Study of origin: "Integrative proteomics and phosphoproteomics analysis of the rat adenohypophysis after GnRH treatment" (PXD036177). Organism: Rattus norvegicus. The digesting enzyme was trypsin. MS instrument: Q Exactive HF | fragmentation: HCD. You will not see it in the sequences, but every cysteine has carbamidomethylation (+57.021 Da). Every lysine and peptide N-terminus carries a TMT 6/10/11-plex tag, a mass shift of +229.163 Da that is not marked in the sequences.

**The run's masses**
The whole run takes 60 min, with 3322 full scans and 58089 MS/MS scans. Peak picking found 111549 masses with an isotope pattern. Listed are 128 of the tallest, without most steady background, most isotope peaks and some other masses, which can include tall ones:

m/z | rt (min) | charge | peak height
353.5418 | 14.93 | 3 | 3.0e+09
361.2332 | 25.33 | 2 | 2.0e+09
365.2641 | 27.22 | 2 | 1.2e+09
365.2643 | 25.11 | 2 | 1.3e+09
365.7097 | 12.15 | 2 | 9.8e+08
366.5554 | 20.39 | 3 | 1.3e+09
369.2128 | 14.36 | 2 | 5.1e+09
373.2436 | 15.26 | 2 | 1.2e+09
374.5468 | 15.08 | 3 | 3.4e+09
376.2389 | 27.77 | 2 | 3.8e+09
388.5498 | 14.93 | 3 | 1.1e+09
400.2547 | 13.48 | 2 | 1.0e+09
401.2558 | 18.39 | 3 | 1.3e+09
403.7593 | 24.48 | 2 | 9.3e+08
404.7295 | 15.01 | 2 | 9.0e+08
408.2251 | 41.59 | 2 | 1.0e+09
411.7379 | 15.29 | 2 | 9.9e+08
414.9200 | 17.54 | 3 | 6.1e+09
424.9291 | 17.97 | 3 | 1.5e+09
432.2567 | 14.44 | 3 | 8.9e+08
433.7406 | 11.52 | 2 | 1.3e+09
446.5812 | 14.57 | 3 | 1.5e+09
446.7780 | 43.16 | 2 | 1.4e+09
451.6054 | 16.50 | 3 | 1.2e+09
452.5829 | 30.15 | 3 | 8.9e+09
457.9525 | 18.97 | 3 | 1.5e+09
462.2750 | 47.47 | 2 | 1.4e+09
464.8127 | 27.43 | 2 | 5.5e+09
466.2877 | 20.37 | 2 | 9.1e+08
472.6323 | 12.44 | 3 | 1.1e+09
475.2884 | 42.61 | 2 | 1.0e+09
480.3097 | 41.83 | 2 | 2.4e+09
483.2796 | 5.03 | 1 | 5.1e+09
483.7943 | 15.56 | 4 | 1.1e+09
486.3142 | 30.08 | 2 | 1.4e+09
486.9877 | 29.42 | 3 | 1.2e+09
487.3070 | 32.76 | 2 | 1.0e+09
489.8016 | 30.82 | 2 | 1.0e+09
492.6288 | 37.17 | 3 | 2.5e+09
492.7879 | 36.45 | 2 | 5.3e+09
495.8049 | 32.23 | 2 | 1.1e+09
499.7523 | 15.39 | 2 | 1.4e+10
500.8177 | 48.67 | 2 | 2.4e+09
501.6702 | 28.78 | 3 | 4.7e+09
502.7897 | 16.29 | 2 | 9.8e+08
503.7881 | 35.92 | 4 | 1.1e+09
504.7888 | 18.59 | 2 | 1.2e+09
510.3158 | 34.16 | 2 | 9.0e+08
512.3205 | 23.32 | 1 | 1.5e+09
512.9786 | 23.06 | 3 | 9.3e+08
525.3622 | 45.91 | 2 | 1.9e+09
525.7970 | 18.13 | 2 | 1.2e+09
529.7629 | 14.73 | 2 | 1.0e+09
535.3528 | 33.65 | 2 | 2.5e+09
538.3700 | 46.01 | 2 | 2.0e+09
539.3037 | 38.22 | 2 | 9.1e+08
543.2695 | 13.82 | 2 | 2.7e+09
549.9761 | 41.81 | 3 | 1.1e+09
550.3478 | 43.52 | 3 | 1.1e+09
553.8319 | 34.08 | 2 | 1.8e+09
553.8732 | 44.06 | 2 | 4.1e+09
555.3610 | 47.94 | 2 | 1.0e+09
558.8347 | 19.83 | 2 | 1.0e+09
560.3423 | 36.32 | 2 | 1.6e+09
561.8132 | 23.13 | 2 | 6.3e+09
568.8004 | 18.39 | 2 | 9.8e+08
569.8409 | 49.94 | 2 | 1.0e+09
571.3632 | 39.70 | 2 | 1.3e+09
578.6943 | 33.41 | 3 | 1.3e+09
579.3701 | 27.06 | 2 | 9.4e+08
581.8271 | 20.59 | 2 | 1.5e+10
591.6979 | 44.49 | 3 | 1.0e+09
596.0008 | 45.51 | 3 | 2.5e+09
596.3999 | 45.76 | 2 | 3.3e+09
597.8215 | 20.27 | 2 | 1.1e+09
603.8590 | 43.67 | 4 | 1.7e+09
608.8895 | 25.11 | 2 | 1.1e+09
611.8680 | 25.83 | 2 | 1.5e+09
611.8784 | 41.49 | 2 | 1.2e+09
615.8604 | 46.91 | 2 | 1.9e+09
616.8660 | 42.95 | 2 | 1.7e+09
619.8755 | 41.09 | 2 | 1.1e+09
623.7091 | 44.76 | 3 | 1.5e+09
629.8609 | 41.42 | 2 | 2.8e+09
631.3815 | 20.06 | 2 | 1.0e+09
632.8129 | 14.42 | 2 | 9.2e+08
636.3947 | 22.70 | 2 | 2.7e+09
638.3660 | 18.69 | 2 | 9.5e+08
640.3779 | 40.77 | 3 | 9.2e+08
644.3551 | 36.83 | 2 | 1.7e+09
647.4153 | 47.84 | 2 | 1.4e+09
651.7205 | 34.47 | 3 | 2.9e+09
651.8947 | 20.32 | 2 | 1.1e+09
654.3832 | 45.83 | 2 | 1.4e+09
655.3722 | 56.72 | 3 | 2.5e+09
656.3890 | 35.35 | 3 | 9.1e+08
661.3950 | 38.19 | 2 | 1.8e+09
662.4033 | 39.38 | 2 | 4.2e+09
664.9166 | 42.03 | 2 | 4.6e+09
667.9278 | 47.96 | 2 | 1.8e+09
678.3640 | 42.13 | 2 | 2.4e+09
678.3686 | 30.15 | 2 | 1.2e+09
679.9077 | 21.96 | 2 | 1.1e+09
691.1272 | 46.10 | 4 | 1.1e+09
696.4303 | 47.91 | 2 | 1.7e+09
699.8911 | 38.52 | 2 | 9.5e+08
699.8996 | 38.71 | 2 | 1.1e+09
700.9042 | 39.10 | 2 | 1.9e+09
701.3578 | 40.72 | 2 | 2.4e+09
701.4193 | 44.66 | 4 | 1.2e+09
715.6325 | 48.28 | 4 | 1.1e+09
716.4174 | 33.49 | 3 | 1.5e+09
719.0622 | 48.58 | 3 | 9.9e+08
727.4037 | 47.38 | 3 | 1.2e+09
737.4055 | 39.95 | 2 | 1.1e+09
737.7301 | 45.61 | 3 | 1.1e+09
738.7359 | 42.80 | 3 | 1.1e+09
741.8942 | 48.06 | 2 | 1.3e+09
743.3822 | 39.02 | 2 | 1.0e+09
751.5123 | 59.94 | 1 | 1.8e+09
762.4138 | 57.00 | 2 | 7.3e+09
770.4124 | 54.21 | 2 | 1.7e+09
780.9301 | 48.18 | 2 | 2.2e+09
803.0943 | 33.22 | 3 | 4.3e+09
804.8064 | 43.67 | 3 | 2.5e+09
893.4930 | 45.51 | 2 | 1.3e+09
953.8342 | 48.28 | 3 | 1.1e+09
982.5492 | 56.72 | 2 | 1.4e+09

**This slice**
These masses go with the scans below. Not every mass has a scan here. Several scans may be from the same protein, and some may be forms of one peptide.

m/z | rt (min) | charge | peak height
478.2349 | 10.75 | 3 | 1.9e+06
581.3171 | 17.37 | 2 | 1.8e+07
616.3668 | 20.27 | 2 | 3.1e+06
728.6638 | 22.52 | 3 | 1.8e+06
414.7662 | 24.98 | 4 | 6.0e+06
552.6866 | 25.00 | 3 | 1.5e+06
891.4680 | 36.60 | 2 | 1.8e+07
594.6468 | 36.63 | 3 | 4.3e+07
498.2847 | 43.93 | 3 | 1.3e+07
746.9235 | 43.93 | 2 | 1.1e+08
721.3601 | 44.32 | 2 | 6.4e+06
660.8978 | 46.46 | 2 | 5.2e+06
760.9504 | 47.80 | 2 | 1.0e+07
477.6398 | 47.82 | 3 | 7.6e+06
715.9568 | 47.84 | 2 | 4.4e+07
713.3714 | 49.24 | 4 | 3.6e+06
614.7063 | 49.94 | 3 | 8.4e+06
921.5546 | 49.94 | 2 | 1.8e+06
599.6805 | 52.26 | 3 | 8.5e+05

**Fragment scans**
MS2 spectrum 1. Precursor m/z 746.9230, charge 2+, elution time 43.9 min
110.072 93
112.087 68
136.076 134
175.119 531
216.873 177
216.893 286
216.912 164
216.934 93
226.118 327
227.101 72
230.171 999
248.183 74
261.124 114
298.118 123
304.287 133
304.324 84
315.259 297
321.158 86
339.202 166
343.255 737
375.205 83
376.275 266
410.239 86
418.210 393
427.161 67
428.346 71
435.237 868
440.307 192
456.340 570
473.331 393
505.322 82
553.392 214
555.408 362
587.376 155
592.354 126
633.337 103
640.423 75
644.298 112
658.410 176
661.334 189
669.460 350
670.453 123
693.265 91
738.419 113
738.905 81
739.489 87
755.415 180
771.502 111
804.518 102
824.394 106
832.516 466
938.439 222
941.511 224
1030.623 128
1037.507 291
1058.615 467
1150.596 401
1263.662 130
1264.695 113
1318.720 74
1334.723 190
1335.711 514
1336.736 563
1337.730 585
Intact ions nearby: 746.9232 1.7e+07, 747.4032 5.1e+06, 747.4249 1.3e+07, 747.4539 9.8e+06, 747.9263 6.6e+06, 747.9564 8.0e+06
Assigned peaks: {"imm R-NH3": 112.087, "imm Y": 136.076, "y1": 175.119, "PE internal": 227.101, "cleaved tag": 230.171, "YP internal": 261.124, "a1": 315.259, "y2-NH3": 321.158, "b1": 343.255, "y3-NH3": 418.210, "a2": 428.346, "y3": 435.237, "b2": 456.340, "b3": 555.408, "y5-NH3": 644.298, "y5": 661.334, "b4": 669.460, "parent-NH3 2+": 738.419, "a5": 804.518, "y6": 824.394, "b5": 832.516, "y7": 938.439, "a7": 1030.623, "y8": 1037.507, "b7": 1058.615, "y9": 1150.596, "b9": 1318.720}
Match: LLVNYPEPYR - 99%

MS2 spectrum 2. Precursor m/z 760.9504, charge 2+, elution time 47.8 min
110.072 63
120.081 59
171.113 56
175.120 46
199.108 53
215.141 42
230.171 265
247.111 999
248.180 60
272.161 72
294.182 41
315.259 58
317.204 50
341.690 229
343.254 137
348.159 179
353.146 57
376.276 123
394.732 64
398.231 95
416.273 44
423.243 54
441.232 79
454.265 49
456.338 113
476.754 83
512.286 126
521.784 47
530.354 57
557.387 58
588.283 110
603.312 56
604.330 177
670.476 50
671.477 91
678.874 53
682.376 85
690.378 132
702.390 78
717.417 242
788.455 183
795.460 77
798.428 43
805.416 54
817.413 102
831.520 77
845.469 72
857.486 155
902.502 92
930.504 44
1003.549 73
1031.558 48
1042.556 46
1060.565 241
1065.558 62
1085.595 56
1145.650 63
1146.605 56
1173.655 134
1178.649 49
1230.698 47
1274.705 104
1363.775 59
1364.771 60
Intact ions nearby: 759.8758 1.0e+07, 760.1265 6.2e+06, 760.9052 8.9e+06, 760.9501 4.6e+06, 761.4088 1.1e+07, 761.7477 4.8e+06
Assigned peaks: {"imm F": 120.081, "cleaved tag": 230.171, "a1": 315.259, "b1": 343.254, "y1": 376.276, "y2-NH3": 416.273, "b2": 456.338, "y3": 530.354, "y4": 690.378, "y5": 805.416, "b5": 831.520, "y7": 1065.558, "y8": 1178.649}
Match: LIFIDCPGK - 90%

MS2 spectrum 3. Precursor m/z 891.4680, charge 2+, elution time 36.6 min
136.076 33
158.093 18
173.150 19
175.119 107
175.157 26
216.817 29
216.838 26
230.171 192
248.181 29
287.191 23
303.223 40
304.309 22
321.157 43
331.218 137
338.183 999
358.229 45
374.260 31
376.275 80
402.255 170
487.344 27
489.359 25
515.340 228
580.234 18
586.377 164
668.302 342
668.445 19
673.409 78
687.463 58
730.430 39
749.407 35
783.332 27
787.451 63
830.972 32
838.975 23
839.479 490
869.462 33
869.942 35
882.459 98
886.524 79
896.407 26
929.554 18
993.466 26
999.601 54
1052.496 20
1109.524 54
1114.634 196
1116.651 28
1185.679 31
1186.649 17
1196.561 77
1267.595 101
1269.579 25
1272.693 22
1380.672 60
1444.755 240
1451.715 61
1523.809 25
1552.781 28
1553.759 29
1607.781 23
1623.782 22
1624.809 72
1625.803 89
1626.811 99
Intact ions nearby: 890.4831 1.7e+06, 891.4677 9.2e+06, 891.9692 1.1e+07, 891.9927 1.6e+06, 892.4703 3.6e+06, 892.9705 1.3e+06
Assigned peaks: {"imm Y": 136.076, "y1-NH3": 158.093, "y1": 175.119, "cleaved tag": 230.171, "a1": 303.223, "y2-NH3": 321.157, "b1": 331.218, "y2": 338.183, "a2": 374.260, "b2": 402.255, "a3": 487.344, "b3": 515.340, "y5-NH3": 580.234, "b4": 586.377, "y6": 668.302, "b5": 673.409, "b6": 730.430, "y7": 783.332, "b7": 787.451, "parent-H2O 2+": 882.459, "b8": 886.524, "y8": 896.407, "b9": 999.601, "y10": 1052.496, "y11": 1109.524, "b10": 1114.634, "b11": 1185.679, "y12": 1196.561, "y13": 1267.595, "b12": 1272.693, "y14": 1380.672, "b14": 1444.755, "y15": 1451.715}
Match: TALASGGVLDASGDYR - 99%

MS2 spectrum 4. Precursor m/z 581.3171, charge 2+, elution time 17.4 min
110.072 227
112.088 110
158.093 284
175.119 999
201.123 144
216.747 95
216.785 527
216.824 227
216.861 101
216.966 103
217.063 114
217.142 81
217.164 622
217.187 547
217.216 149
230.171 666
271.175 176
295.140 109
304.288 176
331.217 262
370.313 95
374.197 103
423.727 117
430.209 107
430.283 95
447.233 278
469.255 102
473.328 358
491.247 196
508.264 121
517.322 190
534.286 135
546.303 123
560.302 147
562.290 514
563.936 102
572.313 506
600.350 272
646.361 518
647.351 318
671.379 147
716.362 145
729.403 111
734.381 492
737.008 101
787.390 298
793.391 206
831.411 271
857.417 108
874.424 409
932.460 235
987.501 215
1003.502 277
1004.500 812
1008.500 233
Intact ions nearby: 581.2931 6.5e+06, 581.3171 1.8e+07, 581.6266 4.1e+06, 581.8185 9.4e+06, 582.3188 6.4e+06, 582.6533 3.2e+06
Assigned peaks: {"imm R-NH3": 112.088, "y1-NH3": 158.093, "y1": 175.119, "cleaved tag": 230.171, "y2-NH3": 271.175, "b1": 331.217, "b2": 491.247, "a3": 534.286, "b3": 562.290, "parent-H2O 2+": 572.313, "y6": 600.350, "y7": 671.379, "b5": 716.362, "b6": 787.390, "y8": 831.411, "b7": 874.424, "b8": 987.501}
Match: TCAPGASLR - 99%
Likely interfering peptide: LSSEM(ox)NTSTVNSAR, charge 3, m/z 581.29; its peaks: b2 430.283, y4 447.233, b4 646.361, y7 734.381, b5 793.391

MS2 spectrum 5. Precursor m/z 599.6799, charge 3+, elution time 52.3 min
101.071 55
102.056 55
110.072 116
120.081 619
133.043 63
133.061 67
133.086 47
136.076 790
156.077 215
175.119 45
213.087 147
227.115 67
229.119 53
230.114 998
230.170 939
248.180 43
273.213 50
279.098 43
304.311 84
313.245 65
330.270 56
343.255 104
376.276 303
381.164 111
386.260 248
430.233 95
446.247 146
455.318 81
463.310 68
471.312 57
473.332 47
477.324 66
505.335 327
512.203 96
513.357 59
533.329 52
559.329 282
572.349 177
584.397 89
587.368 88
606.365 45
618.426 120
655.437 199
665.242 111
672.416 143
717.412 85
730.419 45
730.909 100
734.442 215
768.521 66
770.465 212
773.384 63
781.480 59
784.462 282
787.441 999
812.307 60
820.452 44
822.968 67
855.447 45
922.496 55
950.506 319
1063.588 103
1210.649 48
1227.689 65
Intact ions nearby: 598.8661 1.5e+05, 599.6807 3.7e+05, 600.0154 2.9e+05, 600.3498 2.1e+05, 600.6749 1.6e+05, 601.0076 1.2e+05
Assigned peaks: {"imm E": 102.056, "imm F": 120.081, "y1": 133.061, "imm Y": 136.076, "y2-NH3": 213.087, "LD internal": 229.119, "y2": 230.114, "cleaved tag": 230.170, "DY internal": 279.098, "b2": 446.247, "KP internal": 455.318, "FK internal": 505.335, "b3": 559.329, "y3": 587.368, "b4": 672.416, "y4-NH3": 717.412, "y4": 734.442, "YLFK internal": 781.480, "b9 2+": 784.462, "b5": 787.441, "b6": 950.506, "b7": 1063.588, "b8": 1210.649}
Match: SEILDYLFKPN - 99%

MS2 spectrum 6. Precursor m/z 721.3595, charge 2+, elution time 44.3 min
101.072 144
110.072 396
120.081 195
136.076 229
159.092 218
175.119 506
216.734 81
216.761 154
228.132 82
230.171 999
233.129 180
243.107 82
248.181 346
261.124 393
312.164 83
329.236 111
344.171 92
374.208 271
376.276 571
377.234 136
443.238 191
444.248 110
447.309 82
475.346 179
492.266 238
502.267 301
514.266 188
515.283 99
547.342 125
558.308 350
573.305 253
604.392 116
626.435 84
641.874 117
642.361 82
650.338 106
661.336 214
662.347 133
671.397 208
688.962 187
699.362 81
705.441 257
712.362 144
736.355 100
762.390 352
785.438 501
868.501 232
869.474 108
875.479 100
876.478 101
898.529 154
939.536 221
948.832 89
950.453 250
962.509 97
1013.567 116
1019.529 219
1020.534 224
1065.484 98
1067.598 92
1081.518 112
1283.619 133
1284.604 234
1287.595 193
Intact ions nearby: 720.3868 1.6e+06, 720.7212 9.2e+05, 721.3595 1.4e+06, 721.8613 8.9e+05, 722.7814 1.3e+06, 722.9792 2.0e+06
Assigned peaks: {"imm F": 120.081, "imm W": 159.092, "y1": 175.119, "cleaved tag": 230.171, "y2-NH3": 344.171, "b1": 377.234, "b2": 492.266, "b4": 650.338, "parent-H2O 2+": 712.362, "y8": 950.453, "y9": 1065.484, "b8": 1081.518}
Match: FDSALCSAWR - 99%

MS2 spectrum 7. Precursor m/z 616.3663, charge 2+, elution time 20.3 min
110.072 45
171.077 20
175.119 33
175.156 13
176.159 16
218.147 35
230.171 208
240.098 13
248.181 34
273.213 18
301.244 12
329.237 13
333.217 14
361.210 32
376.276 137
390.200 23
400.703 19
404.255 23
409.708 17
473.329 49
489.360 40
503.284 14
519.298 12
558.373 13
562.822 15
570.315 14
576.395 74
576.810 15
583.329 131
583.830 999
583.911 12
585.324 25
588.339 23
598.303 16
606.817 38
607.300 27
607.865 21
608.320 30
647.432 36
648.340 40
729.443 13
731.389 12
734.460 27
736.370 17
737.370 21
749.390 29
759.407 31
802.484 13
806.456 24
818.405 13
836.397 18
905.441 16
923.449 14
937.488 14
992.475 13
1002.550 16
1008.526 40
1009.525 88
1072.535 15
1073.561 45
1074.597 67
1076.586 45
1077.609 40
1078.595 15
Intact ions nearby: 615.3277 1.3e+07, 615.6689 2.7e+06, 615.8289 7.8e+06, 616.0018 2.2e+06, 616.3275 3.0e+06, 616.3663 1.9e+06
Assigned peaks: {"cleaved tag": 230.171, "y1": 376.276, "b1": 390.200, "y2": 473.329, "b2": 503.284, "y5": 729.443, "b5": 759.407}
Match: CLAGQPK - 90%

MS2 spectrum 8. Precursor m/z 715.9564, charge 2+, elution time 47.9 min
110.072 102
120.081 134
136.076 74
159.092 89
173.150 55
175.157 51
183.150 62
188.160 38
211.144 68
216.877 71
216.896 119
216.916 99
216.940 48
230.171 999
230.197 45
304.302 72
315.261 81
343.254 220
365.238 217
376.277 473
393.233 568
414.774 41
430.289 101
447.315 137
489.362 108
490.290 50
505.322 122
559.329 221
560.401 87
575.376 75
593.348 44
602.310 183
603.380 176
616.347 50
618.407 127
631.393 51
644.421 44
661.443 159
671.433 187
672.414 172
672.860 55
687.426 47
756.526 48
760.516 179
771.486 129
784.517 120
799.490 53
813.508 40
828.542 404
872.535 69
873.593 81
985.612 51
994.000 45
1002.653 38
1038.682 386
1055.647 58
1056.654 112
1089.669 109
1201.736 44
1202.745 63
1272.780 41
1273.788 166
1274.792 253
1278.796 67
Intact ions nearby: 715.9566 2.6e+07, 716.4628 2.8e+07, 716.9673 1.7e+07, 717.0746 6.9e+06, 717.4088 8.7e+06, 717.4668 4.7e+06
Assigned peaks: {"imm Y": 136.076, "cleaved tag": 230.171, "a1": 365.238, "y1": 376.277, "b1": 393.233, "y5 2+": 414.774, "b2": 490.290, "y2": 505.322, "a3": 575.376, "b3": 603.380, "y3": 618.407, "b5": 813.508, "y5": 828.542, "y7": 1038.682, "b7": 1055.647}
Match: YPLPLIEK - 99%

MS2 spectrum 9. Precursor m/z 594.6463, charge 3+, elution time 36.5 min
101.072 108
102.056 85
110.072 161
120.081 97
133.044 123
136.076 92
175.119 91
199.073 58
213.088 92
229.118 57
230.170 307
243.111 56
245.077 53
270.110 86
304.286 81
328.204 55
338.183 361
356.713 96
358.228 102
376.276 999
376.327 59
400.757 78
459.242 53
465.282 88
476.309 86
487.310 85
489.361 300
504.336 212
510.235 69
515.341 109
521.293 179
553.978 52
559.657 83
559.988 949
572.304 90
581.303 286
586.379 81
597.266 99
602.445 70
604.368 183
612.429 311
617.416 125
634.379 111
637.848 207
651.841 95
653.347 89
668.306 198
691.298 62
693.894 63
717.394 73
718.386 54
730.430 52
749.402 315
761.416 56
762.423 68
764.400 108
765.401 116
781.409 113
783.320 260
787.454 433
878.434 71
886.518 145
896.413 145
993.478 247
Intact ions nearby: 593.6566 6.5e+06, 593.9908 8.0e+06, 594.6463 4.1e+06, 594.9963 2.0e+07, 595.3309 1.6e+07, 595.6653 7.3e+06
Same neutral mass as scan 3, in a different charge state and at about the same time. Shared peaks include scan 3's b6, b7, b8, y1, y2, y6, y7 and y8.
Assigned peaks: {"imm Y": 136.076, "y1": 175.119, "cleaved tag": 230.170, "y2": 338.183, "y4": 510.235, "b3": 515.341, "b4": 586.379, "y5": 597.266, "y6": 668.306, "b6": 730.430, "y7": 783.320, "b7": 787.454, "b8": 886.518, "y8": 896.413}
Match: TALASGGVLDASGDYR - 99%

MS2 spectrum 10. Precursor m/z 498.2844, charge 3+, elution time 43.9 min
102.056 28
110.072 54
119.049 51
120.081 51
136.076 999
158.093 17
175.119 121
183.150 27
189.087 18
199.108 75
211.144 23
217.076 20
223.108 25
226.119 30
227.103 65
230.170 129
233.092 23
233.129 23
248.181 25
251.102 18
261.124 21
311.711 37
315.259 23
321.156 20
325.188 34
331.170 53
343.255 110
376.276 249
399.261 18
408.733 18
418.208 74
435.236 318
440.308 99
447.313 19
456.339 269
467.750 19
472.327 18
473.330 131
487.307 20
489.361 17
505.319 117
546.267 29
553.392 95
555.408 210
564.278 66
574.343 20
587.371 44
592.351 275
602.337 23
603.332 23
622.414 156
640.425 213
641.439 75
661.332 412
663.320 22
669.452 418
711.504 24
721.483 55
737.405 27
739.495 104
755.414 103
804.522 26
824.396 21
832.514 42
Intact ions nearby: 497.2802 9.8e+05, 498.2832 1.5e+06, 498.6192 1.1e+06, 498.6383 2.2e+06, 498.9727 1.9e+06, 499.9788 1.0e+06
Same neutral mass as scan 1, at another charge and at about the same time. The peaks in common include that scan's b2, b3, b4, b5, y1, y3, y5 and y6.
Assigned peaks: {"imm E": 102.056, "imm Y": 136.076, "y1-NH3": 158.093, "y1": 175.119, "PE-CO internal": 199.108, "PE internal": 227.103, "cleaved tag": 230.170, "YP-CO internal": 233.129, "YP internal": 261.124, "a1": 315.259, "y2-NH3": 321.156, "y5 2+": 331.170, "b1": 343.255, "y3-NH3": 418.208, "y3": 435.236, "b2": 456.339, "y4-H2O": 546.267, "b3": 555.408, "y4": 564.278, "y5": 661.332, "b4": 669.452, "a5": 804.522, "y6": 824.396, "b5": 832.514}
Match: LLVNYPEPYR - 99%

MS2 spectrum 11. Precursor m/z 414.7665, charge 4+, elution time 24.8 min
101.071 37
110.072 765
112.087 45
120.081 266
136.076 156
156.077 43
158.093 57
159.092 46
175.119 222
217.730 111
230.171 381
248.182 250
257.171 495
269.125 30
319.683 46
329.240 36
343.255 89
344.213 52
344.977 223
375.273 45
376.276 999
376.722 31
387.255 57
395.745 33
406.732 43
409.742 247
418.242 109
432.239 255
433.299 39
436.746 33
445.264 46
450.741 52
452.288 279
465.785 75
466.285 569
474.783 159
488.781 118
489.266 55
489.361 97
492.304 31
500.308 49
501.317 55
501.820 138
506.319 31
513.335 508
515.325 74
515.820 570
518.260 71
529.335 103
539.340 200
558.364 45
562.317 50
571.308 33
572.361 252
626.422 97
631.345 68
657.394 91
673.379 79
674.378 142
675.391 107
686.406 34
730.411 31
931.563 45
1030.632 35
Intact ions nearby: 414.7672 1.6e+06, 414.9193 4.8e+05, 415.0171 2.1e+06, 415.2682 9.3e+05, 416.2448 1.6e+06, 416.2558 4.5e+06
Assigned peaks: {"imm H": 110.072, "cleaved tag": 230.171, "y2 2+": 257.171, "y1": 376.276, "y2": 513.335, "b5 2+": 515.820, "b6 2+": 572.361, "y3": 626.422, "b4": 673.379, "b5": 1030.632}
Match: SENLKIHK - 95%

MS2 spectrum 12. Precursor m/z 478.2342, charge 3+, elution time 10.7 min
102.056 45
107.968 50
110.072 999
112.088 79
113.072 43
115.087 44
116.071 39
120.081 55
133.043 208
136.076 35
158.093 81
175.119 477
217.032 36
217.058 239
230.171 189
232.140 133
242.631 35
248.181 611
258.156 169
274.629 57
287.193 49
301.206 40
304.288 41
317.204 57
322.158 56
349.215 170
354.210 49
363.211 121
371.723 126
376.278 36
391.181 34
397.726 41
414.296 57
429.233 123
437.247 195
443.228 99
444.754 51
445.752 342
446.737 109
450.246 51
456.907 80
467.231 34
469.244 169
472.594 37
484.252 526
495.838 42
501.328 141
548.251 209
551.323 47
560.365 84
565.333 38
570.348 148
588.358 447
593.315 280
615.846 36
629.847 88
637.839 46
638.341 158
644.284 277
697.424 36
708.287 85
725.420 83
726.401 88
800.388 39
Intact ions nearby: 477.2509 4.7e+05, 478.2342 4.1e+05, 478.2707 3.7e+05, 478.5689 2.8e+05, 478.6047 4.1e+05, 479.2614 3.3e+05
Assigned peaks: {"imm E": 102.056, "imm H": 110.072, "imm R-NH3": 112.088, "imm C(cam)": 133.043, "y1-NH3": 158.093, "y1": 175.119, "cleaved tag": 230.171, "y4-CH4SO 2+": 242.631, "y2-CH4SO": 258.156, "y4 2+": 274.629, "b1": 301.206, "y2": 322.158, "b5-H2O 2+": 354.210, "b5 2+": 363.211, "b2": 414.296, "b6 2+": 443.228, "y4-CH4SO": 484.252, "b3": 501.328, "y4": 548.251, "a4": 560.365, "b4-H2O": 570.348, "b4": 588.358, "y5-CH4SO": 644.284, "a5": 697.424, "y5": 708.287, "b5": 725.420}
Match: ALSSHCPEM(ox)R - 98%

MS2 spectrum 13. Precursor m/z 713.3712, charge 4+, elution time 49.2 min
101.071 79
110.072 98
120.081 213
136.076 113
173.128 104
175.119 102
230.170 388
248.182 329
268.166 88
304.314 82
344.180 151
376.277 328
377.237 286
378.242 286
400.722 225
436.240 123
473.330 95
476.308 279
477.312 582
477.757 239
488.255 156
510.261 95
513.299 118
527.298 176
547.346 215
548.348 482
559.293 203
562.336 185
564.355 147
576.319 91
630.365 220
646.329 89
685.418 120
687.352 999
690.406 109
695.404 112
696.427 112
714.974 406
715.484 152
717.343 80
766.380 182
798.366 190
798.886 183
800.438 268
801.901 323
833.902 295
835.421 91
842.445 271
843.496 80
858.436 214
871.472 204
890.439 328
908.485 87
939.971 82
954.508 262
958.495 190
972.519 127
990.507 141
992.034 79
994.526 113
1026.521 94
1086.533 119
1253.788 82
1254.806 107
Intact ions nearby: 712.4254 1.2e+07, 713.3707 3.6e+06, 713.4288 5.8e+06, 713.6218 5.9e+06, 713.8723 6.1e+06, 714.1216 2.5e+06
Assigned peaks: {"imm Q": 101.071, "imm H": 110.072, "imm Y": 136.076, "y1": 175.119, "cleaved tag": 230.170, "b2": 488.255, "b3": 559.293, "b4": 687.352, "b5": 800.438, "b6": 871.472, "b7-H2O": 954.508, "b7": 972.519}
Match: EEAQLATVLAYALSSHCPEM(ox)RAR as its M+2 isotope - 70% / EEAQLATVLAYALSSHCP(ox)EMRAR as its M+2 isotope - 10%

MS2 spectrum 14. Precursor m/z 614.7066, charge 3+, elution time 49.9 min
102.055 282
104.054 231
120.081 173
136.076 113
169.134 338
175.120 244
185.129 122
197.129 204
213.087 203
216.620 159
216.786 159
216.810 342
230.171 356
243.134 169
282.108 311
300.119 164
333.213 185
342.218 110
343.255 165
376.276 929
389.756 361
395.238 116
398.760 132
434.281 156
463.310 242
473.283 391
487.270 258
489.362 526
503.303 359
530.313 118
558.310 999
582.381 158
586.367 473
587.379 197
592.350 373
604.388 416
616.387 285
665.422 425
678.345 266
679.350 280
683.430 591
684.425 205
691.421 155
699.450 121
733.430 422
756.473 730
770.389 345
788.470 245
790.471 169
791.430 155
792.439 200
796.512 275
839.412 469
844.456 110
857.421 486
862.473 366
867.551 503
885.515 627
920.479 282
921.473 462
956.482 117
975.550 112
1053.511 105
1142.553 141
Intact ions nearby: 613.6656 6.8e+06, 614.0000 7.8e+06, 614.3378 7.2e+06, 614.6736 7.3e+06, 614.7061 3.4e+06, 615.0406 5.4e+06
Assigned peaks: {"imm E": 102.055, "cleaved tag": 230.171, "b1": 343.255, "y1": 376.276, "y2": 489.362, "b4": 582.381, "y3": 604.388, "b5-H2O": 665.422, "b5": 683.430, "y4": 733.430, "b6": 796.512, "y5-H2O": 844.456, "y5": 862.473, "b7": 867.551, "y6": 975.550}
Match: LPAATLALEEDLK - 99%
Likely interfering peptide: EQAPDSVEGLLNALR, charge 3, m/z 614.34; its peaks: y1 175.120, y4 473.283, b2 487.270, b3 558.310, y5 586.367, y6 699.450, y7 756.473, b5 770.389, b6 857.421, y8 885.515, b9 1142.553

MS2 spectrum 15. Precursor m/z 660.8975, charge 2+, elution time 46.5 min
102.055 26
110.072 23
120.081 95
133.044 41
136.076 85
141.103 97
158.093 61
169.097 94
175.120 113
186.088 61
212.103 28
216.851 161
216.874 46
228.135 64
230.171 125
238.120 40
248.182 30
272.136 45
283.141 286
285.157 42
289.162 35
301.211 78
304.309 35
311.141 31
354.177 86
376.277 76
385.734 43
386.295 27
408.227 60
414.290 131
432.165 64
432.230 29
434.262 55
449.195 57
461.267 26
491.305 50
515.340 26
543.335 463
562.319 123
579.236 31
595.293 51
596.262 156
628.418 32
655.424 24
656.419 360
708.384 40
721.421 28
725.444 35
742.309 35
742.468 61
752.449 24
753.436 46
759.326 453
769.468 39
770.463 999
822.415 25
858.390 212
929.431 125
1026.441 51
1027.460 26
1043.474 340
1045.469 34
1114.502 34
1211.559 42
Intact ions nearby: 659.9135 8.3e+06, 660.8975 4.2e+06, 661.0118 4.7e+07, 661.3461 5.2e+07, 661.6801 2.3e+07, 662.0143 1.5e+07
Assigned peaks: none
Match: no reliable match
Some peaks fit a peptide that may have been co-isolated: AIELNPANAVYFCNR, charge 3, m/z 661.01; its peaks: y1 175.120, y2 289.162, b2 414.290, y3 449.195, b3 543.335, y4 596.262, b4 656.419, y5 759.326, b5 770.463, y6 858.390, y7 929.431, y8 1043.474, y9 1114.502, y10 1211.559

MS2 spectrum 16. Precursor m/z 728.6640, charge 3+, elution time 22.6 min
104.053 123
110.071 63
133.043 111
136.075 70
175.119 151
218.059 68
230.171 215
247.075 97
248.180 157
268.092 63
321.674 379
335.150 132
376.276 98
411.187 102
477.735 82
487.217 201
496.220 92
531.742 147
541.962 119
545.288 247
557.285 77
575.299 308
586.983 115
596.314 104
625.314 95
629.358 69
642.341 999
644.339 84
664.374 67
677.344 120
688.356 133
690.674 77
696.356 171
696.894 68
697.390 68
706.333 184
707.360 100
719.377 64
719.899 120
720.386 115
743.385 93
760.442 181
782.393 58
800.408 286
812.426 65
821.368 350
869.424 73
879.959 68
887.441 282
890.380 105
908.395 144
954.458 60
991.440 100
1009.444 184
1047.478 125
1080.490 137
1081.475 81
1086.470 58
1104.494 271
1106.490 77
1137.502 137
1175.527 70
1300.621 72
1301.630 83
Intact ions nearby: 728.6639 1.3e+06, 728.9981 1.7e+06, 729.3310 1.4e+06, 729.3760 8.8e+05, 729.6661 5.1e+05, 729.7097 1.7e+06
Assigned peaks: {"imm M": 104.053, "imm C(cam)": 133.043, "y1": 175.119, "GC internal": 218.059, "cleaved tag": 230.171, "MD internal": 247.075, "y5 2+": 321.674, "y2": 335.150, "y4": 545.288, "b4-H2O": 557.285, "b4": 575.299, "y5-NH3": 625.314, "y5": 642.341, "b5": 706.333, "y6": 743.385, "y7-H2O": 782.393, "y7": 800.408, "b6": 821.368, "y8-H2O": 869.424, "y8": 887.441, "b7-H2O": 890.380, "b7": 908.395, "b8-H2O": 991.440, "b8": 1009.444, "y9": 1047.478, "b9": 1080.490, "y10-H2O": 1086.470, "y10": 1104.494, "b10": 1137.502, "y11": 1175.527}
Match: GNSSMDSTAGCSGTPPICR - 99%

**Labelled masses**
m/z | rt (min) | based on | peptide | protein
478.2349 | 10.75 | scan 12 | ALSSHCPEM(ox)R | B4gat1
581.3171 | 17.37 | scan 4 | TCAPGASLR | Nf1
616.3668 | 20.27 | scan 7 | CLAGQPK | Nf1
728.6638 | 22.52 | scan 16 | GNSSMDSTAGCSGTPPICR | Nf1
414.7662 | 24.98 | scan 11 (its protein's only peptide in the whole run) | SENLKIHK | Zic5 (rests on one peptide)
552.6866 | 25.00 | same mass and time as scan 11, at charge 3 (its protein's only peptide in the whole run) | SENLKIHK | Zic5 (rests on one peptide)
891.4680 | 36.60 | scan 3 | TALASGGVLDASGDYR | B4gat1
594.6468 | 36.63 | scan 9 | TALASGGVLDASGDYR | B4gat1
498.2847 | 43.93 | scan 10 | LLVNYPEPYR | Galc
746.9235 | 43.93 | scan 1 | LLVNYPEPYR | Galc
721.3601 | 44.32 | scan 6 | FDSALCSAWR | Gdpgp1
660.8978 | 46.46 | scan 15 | unknown | -
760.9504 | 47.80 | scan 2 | LIFIDCPGK | Nf1
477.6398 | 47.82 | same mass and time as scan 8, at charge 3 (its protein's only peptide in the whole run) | YPLPLIEK | Cyb5r2 (rests on one peptide)
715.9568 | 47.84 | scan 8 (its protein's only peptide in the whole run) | YPLPLIEK | Cyb5r2 (rests on one peptide)
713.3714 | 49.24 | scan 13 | EEAQLATVLAYALSSHCPEM(ox)RAR as its M+2 isotope (uncertain) | B4gat1, if the peptide is right
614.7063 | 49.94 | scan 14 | LPAATLALEEDLK | Nf1
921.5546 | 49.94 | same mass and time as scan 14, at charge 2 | LPAATLALEEDLK | Nf1
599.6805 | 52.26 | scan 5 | SEILDYLFKPN | Galc

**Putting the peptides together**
- Scans 1, 5 and 10: 2 peptides of Galactocerebrosidase (Galc, G3V6H1). These scans cover residues 70-90 of its 694 residues.
- Scans 2, 4, 7, 14 and 16: 5 peptides of Neurofibromin (Nf1, P97526). These scans cover residues 93-99, 653-661, 665-683, 1687-1695 and 1707-1719 of its 2820 residues.
- Scans 3, 9 and 12: 2 peptides of Beta-1,4-glucuronyltransferase 1 (B4gat1, D3ZHA1). These scans cover residues 65-80 and 141-150 of its 415 residues. Scan 13 may belong here too.